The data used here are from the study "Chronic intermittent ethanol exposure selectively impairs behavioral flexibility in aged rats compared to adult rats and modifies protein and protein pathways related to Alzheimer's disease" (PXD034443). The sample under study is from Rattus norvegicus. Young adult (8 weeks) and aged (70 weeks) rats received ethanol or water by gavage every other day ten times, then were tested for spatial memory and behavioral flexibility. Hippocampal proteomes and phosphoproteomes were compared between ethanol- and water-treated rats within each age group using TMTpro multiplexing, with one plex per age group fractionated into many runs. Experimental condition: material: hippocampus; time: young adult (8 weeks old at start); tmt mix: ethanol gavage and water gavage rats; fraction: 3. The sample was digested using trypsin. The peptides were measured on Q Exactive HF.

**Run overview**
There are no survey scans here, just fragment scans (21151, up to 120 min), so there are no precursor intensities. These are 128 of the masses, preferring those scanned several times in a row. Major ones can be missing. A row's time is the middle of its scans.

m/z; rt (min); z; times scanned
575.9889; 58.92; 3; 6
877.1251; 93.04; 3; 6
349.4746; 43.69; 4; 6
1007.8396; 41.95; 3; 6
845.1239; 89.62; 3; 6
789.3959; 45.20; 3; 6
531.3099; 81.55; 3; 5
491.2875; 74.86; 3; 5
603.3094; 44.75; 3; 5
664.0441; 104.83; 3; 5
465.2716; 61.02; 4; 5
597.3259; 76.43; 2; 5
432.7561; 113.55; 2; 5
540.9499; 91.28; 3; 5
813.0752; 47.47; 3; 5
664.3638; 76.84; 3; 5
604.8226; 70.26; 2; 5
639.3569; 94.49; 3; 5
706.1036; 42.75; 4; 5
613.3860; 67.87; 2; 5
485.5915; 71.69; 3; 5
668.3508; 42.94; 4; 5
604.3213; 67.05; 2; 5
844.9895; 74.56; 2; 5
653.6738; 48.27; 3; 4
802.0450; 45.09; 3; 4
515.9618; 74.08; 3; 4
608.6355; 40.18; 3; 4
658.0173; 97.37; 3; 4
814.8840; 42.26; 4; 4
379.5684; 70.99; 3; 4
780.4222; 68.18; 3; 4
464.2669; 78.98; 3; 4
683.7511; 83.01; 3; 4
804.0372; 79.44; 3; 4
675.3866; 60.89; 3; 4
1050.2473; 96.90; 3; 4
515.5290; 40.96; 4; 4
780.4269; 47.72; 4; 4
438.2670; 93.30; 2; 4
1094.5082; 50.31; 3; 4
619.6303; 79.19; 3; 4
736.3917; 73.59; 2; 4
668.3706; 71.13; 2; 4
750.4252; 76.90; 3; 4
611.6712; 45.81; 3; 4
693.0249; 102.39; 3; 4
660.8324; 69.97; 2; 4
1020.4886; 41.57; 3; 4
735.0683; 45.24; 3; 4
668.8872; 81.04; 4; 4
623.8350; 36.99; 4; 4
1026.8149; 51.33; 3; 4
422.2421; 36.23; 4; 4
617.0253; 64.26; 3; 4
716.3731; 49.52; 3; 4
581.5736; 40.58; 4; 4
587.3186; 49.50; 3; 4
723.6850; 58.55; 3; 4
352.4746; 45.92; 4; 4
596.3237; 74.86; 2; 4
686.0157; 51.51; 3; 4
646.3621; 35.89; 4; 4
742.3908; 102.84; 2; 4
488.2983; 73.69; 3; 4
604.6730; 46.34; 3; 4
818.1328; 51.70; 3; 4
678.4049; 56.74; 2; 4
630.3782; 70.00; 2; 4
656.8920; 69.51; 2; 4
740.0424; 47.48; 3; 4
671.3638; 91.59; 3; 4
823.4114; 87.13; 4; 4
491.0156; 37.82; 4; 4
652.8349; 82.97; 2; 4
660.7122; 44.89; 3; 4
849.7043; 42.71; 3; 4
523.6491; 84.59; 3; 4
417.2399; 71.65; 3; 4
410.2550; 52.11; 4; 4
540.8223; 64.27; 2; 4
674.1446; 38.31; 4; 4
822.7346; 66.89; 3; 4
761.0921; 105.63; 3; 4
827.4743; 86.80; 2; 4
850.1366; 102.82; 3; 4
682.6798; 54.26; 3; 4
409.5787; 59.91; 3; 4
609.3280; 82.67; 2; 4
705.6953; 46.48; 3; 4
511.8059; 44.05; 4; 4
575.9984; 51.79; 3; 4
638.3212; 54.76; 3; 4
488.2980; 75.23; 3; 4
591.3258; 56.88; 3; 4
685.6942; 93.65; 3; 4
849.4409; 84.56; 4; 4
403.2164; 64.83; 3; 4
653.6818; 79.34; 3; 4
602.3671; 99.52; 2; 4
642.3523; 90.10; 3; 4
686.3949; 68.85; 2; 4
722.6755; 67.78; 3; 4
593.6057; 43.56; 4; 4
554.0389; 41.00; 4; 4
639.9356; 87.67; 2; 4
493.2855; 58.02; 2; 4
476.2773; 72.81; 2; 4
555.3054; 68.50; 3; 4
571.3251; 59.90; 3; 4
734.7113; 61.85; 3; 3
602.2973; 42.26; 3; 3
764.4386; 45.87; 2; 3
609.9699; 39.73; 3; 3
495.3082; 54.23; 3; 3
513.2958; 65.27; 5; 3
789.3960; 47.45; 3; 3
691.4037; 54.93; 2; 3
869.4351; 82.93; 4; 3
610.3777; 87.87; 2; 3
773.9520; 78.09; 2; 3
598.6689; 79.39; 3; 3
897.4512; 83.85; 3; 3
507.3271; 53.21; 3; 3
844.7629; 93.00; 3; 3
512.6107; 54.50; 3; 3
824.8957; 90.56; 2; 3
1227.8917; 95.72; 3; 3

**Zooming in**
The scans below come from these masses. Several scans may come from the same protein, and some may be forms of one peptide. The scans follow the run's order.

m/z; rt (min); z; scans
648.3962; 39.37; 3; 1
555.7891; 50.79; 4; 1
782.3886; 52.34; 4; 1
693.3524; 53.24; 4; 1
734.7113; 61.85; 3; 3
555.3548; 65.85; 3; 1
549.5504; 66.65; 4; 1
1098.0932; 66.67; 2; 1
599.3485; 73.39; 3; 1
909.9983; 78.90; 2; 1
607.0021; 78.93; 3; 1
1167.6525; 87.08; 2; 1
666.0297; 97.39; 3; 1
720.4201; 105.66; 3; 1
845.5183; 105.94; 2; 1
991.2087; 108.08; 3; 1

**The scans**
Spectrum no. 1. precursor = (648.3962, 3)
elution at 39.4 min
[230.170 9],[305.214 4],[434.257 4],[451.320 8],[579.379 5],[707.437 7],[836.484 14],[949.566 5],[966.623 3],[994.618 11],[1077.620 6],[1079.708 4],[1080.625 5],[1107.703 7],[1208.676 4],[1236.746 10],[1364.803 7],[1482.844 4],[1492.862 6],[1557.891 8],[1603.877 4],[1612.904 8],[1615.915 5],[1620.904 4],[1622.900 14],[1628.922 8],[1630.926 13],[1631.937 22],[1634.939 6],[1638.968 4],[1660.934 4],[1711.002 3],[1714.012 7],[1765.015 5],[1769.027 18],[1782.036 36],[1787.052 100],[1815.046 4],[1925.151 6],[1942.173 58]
Peptide call: [TMTpro]-EK[TMTpro]QIEQQK[TMTpro]
Assignment confidence: 99%
Ions assigned:
836.48 y_4
994.62 b_3
1236.75 b_5
451.32 y_1
1107.70 b_4
1364.80 b_6
707.44 y_3
1492.86 b_7
1077.62 y_6
949.57 y_5
579.38 y_2
305.21 tag ion
434.26 b_1
1079.71 a_4
966.62 a_3

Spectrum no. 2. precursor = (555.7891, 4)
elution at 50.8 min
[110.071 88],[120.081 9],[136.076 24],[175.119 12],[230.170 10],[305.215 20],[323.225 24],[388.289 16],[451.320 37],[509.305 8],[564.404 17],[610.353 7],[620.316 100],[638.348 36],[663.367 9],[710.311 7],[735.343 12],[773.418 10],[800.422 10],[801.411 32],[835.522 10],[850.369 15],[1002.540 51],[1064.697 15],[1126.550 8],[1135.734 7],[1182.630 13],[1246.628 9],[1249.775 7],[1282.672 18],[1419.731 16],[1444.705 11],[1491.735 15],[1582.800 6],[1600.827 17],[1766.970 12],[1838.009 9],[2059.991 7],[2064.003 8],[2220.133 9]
Peptide call: [TMTpro]-FGEYHK[TMTpro]DDPNSFR
Assignment confidence: 99%
Ions assigned:
620.32 y_5
110.07 H immonium
638.35 b_3
801.41 b_4
136.08 Y immonium
305.22 tag ion
1282.67 y_8
1600.83 b_8
1419.73 y_9
850.37 y_7
735.34 y_6
175.12 y_1
800.42 internal HK[TMTpro]DD
773.42 a_4
120.08 F immonium
663.37 internal K[TMTpro]DD
2220.13 precursor
509.31 b_2
610.35 a_3
1582.80 y_10

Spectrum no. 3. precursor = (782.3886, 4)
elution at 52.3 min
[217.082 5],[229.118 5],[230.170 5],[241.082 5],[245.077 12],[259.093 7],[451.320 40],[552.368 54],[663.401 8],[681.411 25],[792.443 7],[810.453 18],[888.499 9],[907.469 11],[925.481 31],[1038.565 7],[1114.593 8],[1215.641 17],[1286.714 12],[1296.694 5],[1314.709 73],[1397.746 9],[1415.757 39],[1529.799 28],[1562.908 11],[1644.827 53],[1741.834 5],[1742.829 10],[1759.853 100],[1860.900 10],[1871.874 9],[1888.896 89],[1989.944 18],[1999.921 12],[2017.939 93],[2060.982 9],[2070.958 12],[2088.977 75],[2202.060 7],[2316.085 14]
Peptide call: [TMTpro]-ANGNARPETVTNDDEEALDEETK[TMTpro]
Assignment confidence: 99%
Ions assigned:
1759.85 b_14
2017.94 b_16
1888.90 b_15
2088.98 b_17
1314.71 b_10
552.37 y_2
1644.83 b_13
451.32 y_1
1415.76 b_11
925.48 y_5
1529.80 b_12
681.41 y_3
1989.94 a_16
810.45 y_4
1215.64 b_9
1286.71 a_10
2070.96 b_17-18
1999.92 b_16-18
245.08 internal DE
907.47 y_5-18
1860.90 a_15
1742.83 b_14-17
888.50 b_6
1397.75 b_11-18
1871.87 b_15-17
2060.98 a_17
1114.59 b_8
663.40 y_3-18
259.09 internal EE
792.44 y_4-18
1038.57 y_6
2202.06 b_18
1296.69 b_10-18
1741.83 b_14-18
229.12 internal LD
241.08 internal EE-18
217.08 internal DE-28

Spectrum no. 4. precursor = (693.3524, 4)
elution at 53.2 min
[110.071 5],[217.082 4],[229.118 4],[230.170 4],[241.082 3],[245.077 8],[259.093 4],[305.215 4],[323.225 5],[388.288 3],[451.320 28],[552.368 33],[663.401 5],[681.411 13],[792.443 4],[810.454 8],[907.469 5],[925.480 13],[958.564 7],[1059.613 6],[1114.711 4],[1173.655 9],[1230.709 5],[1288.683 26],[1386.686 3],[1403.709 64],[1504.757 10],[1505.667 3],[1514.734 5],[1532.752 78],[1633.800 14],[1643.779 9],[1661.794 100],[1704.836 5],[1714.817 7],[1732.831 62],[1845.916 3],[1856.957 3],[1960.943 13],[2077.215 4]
Against scan 3, the neutral mass is about 356.14 Da lighter. Shared peaks include that scan's y_1, y_2, y_3, y_4 and y_5. Moved by the same mass: scan 3's b_10 to 958.56 (b_6 here), b_11 to 1059.61 (b_7 here), b_12 to 1173.66 (b_8 here), b_13 to 1288.68 (b_9 here), b_14 to 1403.71 (b_10 here).
Peptide call: [TMTpro]-ARPETVTNDDEEALDEETK[TMTpro]
Assignment confidence: 99%
Ions assigned:
1661.79 b_12
1532.75 b_11
1403.71 b_10
1732.83 b_13
552.37 y_2
451.32 y_1
1288.68 b_9
1633.80 a_12
681.41 y_3
925.48 y_5
1960.94 b_15
1504.76 a_11
1173.66 b_8
1643.78 b_12-18
245.08 internal DE
810.45 y_4
1714.82 b_13-18
958.56 b_6
1059.61 b_7
1514.73 b_11-18
907.47 y_5-18
663.40 y_3-18
1704.84 a_13
792.44 y_4-18
259.09 internal EE
229.12 internal LD
217.08 internal DE-28
305.22 tag ion
1386.69 b_10-17
241.08 internal EE-18
1845.92 b_14

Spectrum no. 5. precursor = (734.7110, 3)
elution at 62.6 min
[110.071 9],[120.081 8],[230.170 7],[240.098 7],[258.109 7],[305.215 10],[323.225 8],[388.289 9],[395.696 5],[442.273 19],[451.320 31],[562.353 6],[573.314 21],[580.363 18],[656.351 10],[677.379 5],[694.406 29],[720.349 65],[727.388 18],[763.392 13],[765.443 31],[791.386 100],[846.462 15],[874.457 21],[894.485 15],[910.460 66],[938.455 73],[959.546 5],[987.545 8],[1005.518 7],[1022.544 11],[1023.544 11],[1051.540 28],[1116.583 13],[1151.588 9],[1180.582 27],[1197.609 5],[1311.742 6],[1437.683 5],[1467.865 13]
Peptide call: [TMTpro]-HMM[Oxidation]AFIEQEANEK[TMTpro]
Assignment confidence: 95%
Ions assigned:
791.39 b_4
938.46 b_5
910.46 a_5
720.35 b_3
451.32 y_1
765.44 y_4
694.41 y_3
1051.54 b_6
1180.58 b_7
874.46 b_5-64
573.31 b_2
442.27 b_1
580.36 y_2
727.39 b_4-64
894.49 y_5
1116.58 b_7-64
763.39 a_4
1023.54 a_6
1022.54 y_6
305.22 tag ion
656.35 b_3-64
110.07 H immonium
1151.59 y_7
987.55 b_6-64
120.08 F immonium
240.10 internal EQ-18
1005.52 y_6-17
258.11 internal EQ
562.35 y_2-18
1437.68 b_9
677.38 y_3-17

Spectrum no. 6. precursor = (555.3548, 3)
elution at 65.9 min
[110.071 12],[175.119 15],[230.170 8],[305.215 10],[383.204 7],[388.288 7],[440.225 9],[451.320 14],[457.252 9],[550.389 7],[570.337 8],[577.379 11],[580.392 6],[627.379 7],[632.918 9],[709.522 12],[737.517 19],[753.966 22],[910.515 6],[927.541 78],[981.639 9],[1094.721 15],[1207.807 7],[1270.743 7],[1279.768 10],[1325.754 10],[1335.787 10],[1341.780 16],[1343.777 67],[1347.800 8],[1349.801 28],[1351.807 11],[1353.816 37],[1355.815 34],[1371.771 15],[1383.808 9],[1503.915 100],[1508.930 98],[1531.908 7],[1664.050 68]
Peptide call: [TMTpro]-K[TMTpro]PFLLGPQR
Assignment confidence: 99%
Ions assigned:
927.54 y_8
1664.05 precursor
737.52 b_1
1094.72 b_4
175.12 y_1
709.52 a_1
305.22 tag ion
981.64 b_3
457.25 y_4
632.92 b_6^2+
440.23 y_4-17
570.34 y_5
1207.81 b_5
383.20 y_3-17
910.52 y_8-17

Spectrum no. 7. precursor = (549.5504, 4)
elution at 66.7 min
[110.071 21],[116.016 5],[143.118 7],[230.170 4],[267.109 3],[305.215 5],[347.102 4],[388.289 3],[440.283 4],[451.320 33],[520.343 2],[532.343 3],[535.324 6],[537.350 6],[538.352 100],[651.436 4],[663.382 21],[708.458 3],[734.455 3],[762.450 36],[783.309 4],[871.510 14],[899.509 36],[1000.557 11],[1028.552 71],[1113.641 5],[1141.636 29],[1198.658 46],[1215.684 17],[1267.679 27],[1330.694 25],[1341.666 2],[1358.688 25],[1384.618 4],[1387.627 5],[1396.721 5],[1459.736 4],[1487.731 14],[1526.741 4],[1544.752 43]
Peptide call: [TMTpro]-MVQVHELGC[Carbamidomethyl]EGISK[TMTpro]
Assignment confidence: 99%
Ions assigned:
538.35 y_2
1028.55 b_6
1198.66 b_8
1544.75 b_11
762.45 b_4
899.51 b_5
451.32 y_1
1141.64 b_7
1330.69 a_9
1358.69 b_9
663.38 b_3
110.07 H immonium
1487.73 b_10
871.51 a_5
1000.56 a_6
535.32 b_2
305.22 tag ion
1113.64 a_7
1526.74 b_11-18
651.44 y_3
347.10 internal GC[Carbamidomethyl]E
1459.74 a_10
734.46 a_4
267.11 internal HE
708.46 y_4
520.34 y_2-18
1341.67 b_9-17

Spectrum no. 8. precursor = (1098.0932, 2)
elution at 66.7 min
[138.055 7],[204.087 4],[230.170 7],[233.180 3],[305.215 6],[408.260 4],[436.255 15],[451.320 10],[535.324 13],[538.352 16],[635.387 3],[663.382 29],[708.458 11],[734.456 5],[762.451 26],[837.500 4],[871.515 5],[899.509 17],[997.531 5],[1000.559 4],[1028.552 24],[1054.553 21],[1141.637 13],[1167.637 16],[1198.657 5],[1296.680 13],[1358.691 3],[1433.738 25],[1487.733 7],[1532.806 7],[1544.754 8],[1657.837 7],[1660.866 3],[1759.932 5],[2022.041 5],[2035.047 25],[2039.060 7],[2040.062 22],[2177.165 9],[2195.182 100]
Same neutral mass as scan 7, in a different charge state and at about the same time. Recurring here: scan 7's b_7, b_8, b_9, b_10, b_11, y_1, y_2 and y_4.
Peptide call: [TMTpro]-MVQVHELGC[Carbamidomethyl]EGISK[TMTpro]
Assignment confidence: 99%
Ions assigned:
2195.18 precursor
663.38 b_3
762.45 b_4
1433.74 y_10
1028.55 b_6
1054.55 y_7
899.51 b_5
1167.64 y_8
538.35 y_2
436.26 b_1
535.32 b_2
1141.64 b_7
1296.68 y_9
708.46 y_4
451.32 y_1
1544.75 b_11
1657.84 b_12
1487.73 b_10
1532.81 y_11
305.22 tag ion
1759.93 y_13
1198.66 b_8
734.46 a_4
997.53 y_6
871.52 a_5
837.50 y_5
1000.56 a_6
408.26 a_1
1660.87 y_12
635.39 a_3
1358.69 b_9

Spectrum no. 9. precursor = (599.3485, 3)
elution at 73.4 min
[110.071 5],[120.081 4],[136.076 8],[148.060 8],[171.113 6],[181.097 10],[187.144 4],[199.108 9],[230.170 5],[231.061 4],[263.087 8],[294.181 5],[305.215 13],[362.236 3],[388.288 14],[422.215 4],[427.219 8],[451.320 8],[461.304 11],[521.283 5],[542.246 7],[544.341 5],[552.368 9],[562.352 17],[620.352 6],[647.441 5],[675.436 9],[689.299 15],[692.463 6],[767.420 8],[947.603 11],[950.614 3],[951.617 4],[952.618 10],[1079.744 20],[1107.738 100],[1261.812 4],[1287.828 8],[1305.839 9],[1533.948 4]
Peptide call: [TMTpro]-GVTIK[TMTpro]PTIDDE
Assignment confidence: 99%
Ions assigned:
1107.74 b_5
1079.74 a_5
562.35 b_3
689.30 y_6
305.22 tag ion
461.30 b_2
181.10 internal PT-18
675.44 b_4
199.11 internal PT
1305.84 b_7
148.06 y_1
1287.83 b_7-18
427.22 internal PTID
263.09 y_2
542.25 internal PTIDD
171.11 internal PT-28
544.34 b_3-18
647.44 a_4
1533.95 b_9
231.06 internal DD
362.24 b_1

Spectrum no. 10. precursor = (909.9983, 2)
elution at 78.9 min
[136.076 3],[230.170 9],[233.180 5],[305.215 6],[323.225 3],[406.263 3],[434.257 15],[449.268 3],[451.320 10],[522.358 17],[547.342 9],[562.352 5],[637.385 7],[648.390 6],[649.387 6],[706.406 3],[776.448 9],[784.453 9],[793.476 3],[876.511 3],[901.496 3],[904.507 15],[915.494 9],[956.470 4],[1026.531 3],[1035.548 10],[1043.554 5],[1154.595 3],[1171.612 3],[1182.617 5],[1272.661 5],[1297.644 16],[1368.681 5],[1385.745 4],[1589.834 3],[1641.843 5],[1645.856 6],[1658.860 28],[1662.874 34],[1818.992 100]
Peptide call: [TMTpro]-ELTQQMFDAK[TMTpro]
Assignment confidence: 99%
Ions assigned:
1818.99 precursor
522.36 y_2
1297.64 b_8
434.26 b_1
904.51 b_5
451.32 y_1
1035.55 b_6
547.34 b_2
784.45 y_4
915.49 y_5
776.45 b_4
637.39 y_3
648.39 b_3
305.22 tag ion
1043.55 y_6
1182.62 b_7
1272.66 y_8
1368.68 b_9
1385.75 y_9
1171.61 y_7
876.51 a_5
1154.60 y_7-17
1026.53 y_6-17
406.26 a_1

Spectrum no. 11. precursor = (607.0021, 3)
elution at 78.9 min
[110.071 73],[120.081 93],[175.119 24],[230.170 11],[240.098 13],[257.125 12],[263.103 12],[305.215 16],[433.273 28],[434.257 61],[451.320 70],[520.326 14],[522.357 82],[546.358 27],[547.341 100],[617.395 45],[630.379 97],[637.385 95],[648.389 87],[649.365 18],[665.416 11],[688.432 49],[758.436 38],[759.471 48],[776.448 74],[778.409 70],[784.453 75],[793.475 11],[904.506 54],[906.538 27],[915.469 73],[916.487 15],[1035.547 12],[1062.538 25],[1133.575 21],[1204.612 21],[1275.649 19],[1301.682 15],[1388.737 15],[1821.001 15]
Same neutral mass as scan 10, at another charge and at about the same time. Recurring here: that scan's b_3, b_4, b_5, b_6, y_1, y_2, y_3 and y_4.
Peptide call: [TMTpro]-ELTQQMFDAK[TMTpro]
Assignment confidence: 99%
Ions assigned:
547.34 b_2
630.38 b_3-18
637.39 y_3
120.08 F immonium
648.39 b_3
522.36 y_2
784.45 y_4
776.45 b_4
451.32 y_1
434.26 b_1
904.51 b_5
758.44 b_4-18
305.22 tag ion
1035.55 b_6
263.10 internal FD
257.13 internal QQ

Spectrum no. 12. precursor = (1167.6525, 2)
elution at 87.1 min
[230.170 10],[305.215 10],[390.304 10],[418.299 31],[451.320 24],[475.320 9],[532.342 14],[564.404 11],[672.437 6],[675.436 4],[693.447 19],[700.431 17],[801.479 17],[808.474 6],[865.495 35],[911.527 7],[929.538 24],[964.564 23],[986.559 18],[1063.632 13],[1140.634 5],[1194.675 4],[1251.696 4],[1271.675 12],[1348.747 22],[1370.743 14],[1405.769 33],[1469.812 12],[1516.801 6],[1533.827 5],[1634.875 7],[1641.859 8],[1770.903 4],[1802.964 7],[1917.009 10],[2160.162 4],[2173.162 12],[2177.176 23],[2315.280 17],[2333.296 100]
Peptide call: [TMTpro]-IGGPATQGPGMVVGDELK[TMTpro]
Assignment confidence: 99%
Ions assigned:
865.50 y_5
1405.77 y_11
418.30 b_1
929.54 b_7
451.32 y_1
964.56 y_6
1348.75 y_10
693.45 y_3
986.56 b_8
801.48 b_6
700.43 b_5
532.34 b_3
1370.74 b_12
1063.63 y_7
1469.81 b_13
1271.68 b_11
564.40 y_2
390.30 a_1
305.22 tag ion
1917.01 y_17
475.32 b_2
1641.86 b_15
911.53 b_7-18
1634.88 y_13
1802.96 y_15
808.47 y_4
1516.80 y_12-17
672.44 a_5
1140.63 b_10
1533.83 y_12
1251.70 y_9
1770.90 b_16
1194.68 y_8
675.44 y_3-18

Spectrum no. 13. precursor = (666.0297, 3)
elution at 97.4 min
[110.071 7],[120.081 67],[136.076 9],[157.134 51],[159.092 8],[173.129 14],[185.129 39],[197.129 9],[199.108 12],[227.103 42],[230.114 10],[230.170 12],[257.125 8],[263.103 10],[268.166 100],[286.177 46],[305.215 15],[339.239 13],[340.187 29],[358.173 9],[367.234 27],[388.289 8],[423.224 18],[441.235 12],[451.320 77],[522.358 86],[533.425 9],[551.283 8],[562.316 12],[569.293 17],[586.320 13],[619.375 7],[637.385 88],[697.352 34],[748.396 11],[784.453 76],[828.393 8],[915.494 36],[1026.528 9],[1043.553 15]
Against scan 11, the neutral mass is about 177.08 Da heavier. The peaks in common include that scan's y_1, y_2, y_3 and y_4.
Peptide call: ALTVPELTQQMFDAK[TMTpro]
Assignment confidence: 99%
Ions assigned:
268.17 b_3-18
637.39 y_3
522.36 y_2
451.32 y_1
784.45 y_4
120.08 F immonium
157.13 a_2
286.18 b_3
227.10 internal PE
185.13 b_2
915.49 y_5
697.35 internal PELTQQ
340.19 internal PEL
367.23 b_4-18
569.29 internal PELTQ
305.22 tag ion
1043.55 y_6
199.11 internal PE-28
441.24 internal PELT
230.11 internal TQ
263.10 internal FD
358.17 internal TQQ
197.13 internal VP
1026.53 y_6-17
257.13 internal QQ
619.38 y_3-18

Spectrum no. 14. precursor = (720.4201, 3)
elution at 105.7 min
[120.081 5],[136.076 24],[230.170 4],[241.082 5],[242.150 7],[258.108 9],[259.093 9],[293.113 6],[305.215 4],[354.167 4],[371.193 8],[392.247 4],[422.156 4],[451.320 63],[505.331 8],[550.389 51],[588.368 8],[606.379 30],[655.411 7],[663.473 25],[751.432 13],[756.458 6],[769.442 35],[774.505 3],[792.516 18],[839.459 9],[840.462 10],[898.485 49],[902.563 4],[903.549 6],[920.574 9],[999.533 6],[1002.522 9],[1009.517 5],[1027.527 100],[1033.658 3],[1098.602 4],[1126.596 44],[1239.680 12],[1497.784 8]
Peptide call: [TMTpro]-SLTYEEVLQELVK[TMTpro]
Assignment confidence: 99%
Ions assigned:
1027.53 b_6
451.32 y_1
550.39 y_2
898.49 b_5
1126.60 b_7
769.44 b_4
606.38 b_3
663.47 y_3
136.08 Y immonium
792.52 y_4
751.43 b_4-18
1239.68 b_8
259.09 internal EE
258.11 internal QE
920.57 y_5
588.37 b_3-18
505.33 b_2
371.19 internal LQE
242.15 internal LQ
293.11 internal YE
903.55 y_5-17
999.53 a_6
241.08 internal EE-18
1009.52 b_6-18
305.22 tag ion
422.16 internal YEE
392.25 b_1
902.56 y_5-18
1098.60 a_7
774.51 y_4-18
1033.66 y_6

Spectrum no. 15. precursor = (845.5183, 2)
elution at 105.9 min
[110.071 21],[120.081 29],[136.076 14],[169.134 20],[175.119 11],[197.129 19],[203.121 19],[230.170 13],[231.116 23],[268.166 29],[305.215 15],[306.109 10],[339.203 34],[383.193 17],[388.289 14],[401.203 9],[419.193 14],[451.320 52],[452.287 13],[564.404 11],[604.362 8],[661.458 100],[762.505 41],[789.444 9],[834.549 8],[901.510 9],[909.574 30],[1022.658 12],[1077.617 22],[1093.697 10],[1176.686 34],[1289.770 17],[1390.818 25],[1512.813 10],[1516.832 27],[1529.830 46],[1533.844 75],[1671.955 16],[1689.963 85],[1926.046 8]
Peptide call: MVVPVAALFTPLK[TMTpro]
Assignment confidence: 99%
Ions assigned:
661.46 y_3
451.32 y_1
762.51 y_4
339.20 internal PVAA
909.57 y_5
120.08 F immonium
268.17 internal PVA
231.12 b_2
203.12 a_2
305.22 tag ion
452.29 internal PVAAL
1022.66 y_6
564.40 y_2
1093.70 y_7

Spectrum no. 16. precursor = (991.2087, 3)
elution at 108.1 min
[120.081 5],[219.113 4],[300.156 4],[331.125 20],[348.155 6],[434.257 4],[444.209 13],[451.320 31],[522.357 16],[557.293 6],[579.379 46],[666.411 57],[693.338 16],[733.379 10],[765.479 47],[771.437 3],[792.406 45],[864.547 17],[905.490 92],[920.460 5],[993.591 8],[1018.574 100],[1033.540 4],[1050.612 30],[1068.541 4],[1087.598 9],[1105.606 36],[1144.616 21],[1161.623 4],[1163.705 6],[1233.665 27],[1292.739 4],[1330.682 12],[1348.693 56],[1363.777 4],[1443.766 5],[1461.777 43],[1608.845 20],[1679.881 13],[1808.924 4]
Peptide call: [TMTpro]-ESGDVLLSGADIFAELGEVVSGAK[TMTpro]
Assignment confidence: 99%
Ions assigned:
1018.57 b_7
905.49 b_6
666.41 y_4
1348.69 b_11
765.48 y_5
579.38 y_3
792.41 b_5
1461.78 b_12
1105.61 b_8
451.32 y_1
1050.61 y_8
1233.67 b_10
1144.62 b_9-18
331.13 internal SGAD
1608.85 b_13
864.55 y_6
522.36 y_2
693.34 b_4
1679.88 b_14
1330.68 b_11-18
1087.60 b_8-18
993.59 y_7
348.16 internal FAE
1163.71 y_9
120.08 F immonium
1443.77 b_12-18
219.11 internal FA
300.16 internal ADI
1808.92 b_15
434.26 b_1
1292.74 y_10
1363.78 y_11

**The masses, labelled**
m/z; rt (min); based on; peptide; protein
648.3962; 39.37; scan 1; [TMTpro]-EK[TMTpro]QIEQQK[TMTpro]; Atp6v1e1
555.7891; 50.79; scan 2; [TMTpro]-FGEYHK[TMTpro]DDPNSFR; Sec23a
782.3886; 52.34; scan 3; [TMTpro]-ANGNARPETVTNDDEEALDEETK[TMTpro]; Rbm25
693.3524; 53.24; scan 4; [TMTpro]-ARPETVTNDDEEALDEETK[TMTpro]; Rbm25
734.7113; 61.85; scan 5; [TMTpro]-HMM[Oxidation]AFIEQEANEK[TMTpro]; Atp6v1e1
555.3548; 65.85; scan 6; [TMTpro]-K[TMTpro]PFLLGPQR; Rab11fip2
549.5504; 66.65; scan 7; [TMTpro]-MVQVHELGC[Carbamidomethyl]EGISK[TMTpro]; Sec23a
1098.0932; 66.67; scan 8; [TMTpro]-MVQVHELGC[Carbamidomethyl]EGISK[TMTpro]; Sec23a
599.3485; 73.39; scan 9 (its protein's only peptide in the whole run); [TMTpro]-GVTIK[TMTpro]PTIDDE; Eif2s3y (rests on one peptide)
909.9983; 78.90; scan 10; [TMTpro]-ELTQQMFDAK[TMTpro]; Tubb4b (or a close relative)
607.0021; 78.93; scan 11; [TMTpro]-ELTQQMFDAK[TMTpro]; Tubb4b (or a close relative)
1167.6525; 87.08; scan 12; [TMTpro]-IGGPATQGPGMVVGDELK[TMTpro]; Sec23a
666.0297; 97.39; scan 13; ALTVPELTQQMFDAK[TMTpro]; Tubb4b (or a close relative)
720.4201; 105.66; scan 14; [TMTpro]-SLTYEEVLQELVK[TMTpro]; Rab11fip2
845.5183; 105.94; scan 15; MVVPVAALFTPLK[TMTpro]; Sec23a
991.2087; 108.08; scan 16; [TMTpro]-ESGDVLLSGADIFAELGEVVSGAK[TMTpro]; Crym

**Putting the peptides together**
- Scans 1 and 5: 2 peptides of V-type proton ATPase subunit E 1 (Atp6v1e1, Q6PCU2). These scans cover residues 14-26 and 61-68 of its 226 residues.
- Scans 2, 7, 8, 12 and 15: 4 peptides of Protein transport protein SEC23 (Sec23a, F7F6X6). These scans cover residues 34-46, 172-185, 290-307 and 557-569 of its 765 residues.
- Scans 3 and 4: 2 peptides of RNA-binding protein 25 (Rbm25, A0A8I6GMR5). These scans cover residues 197-219 of its 855 residues.
- Scans 6 and 14: 2 peptides of Rab11 family-interacting protein 2 (Rab11fip2, A0A8I6A8W0). These scans cover residues 213-221 and 450-462 of its 557 residues.
- Scans 10, 11 and 13: 2 peptides of Tubulin beta-4B chain (Tubb4b, Q6P9T8). These scans cover residues 283-297 of its 445 residues. Each could also come from a close relative.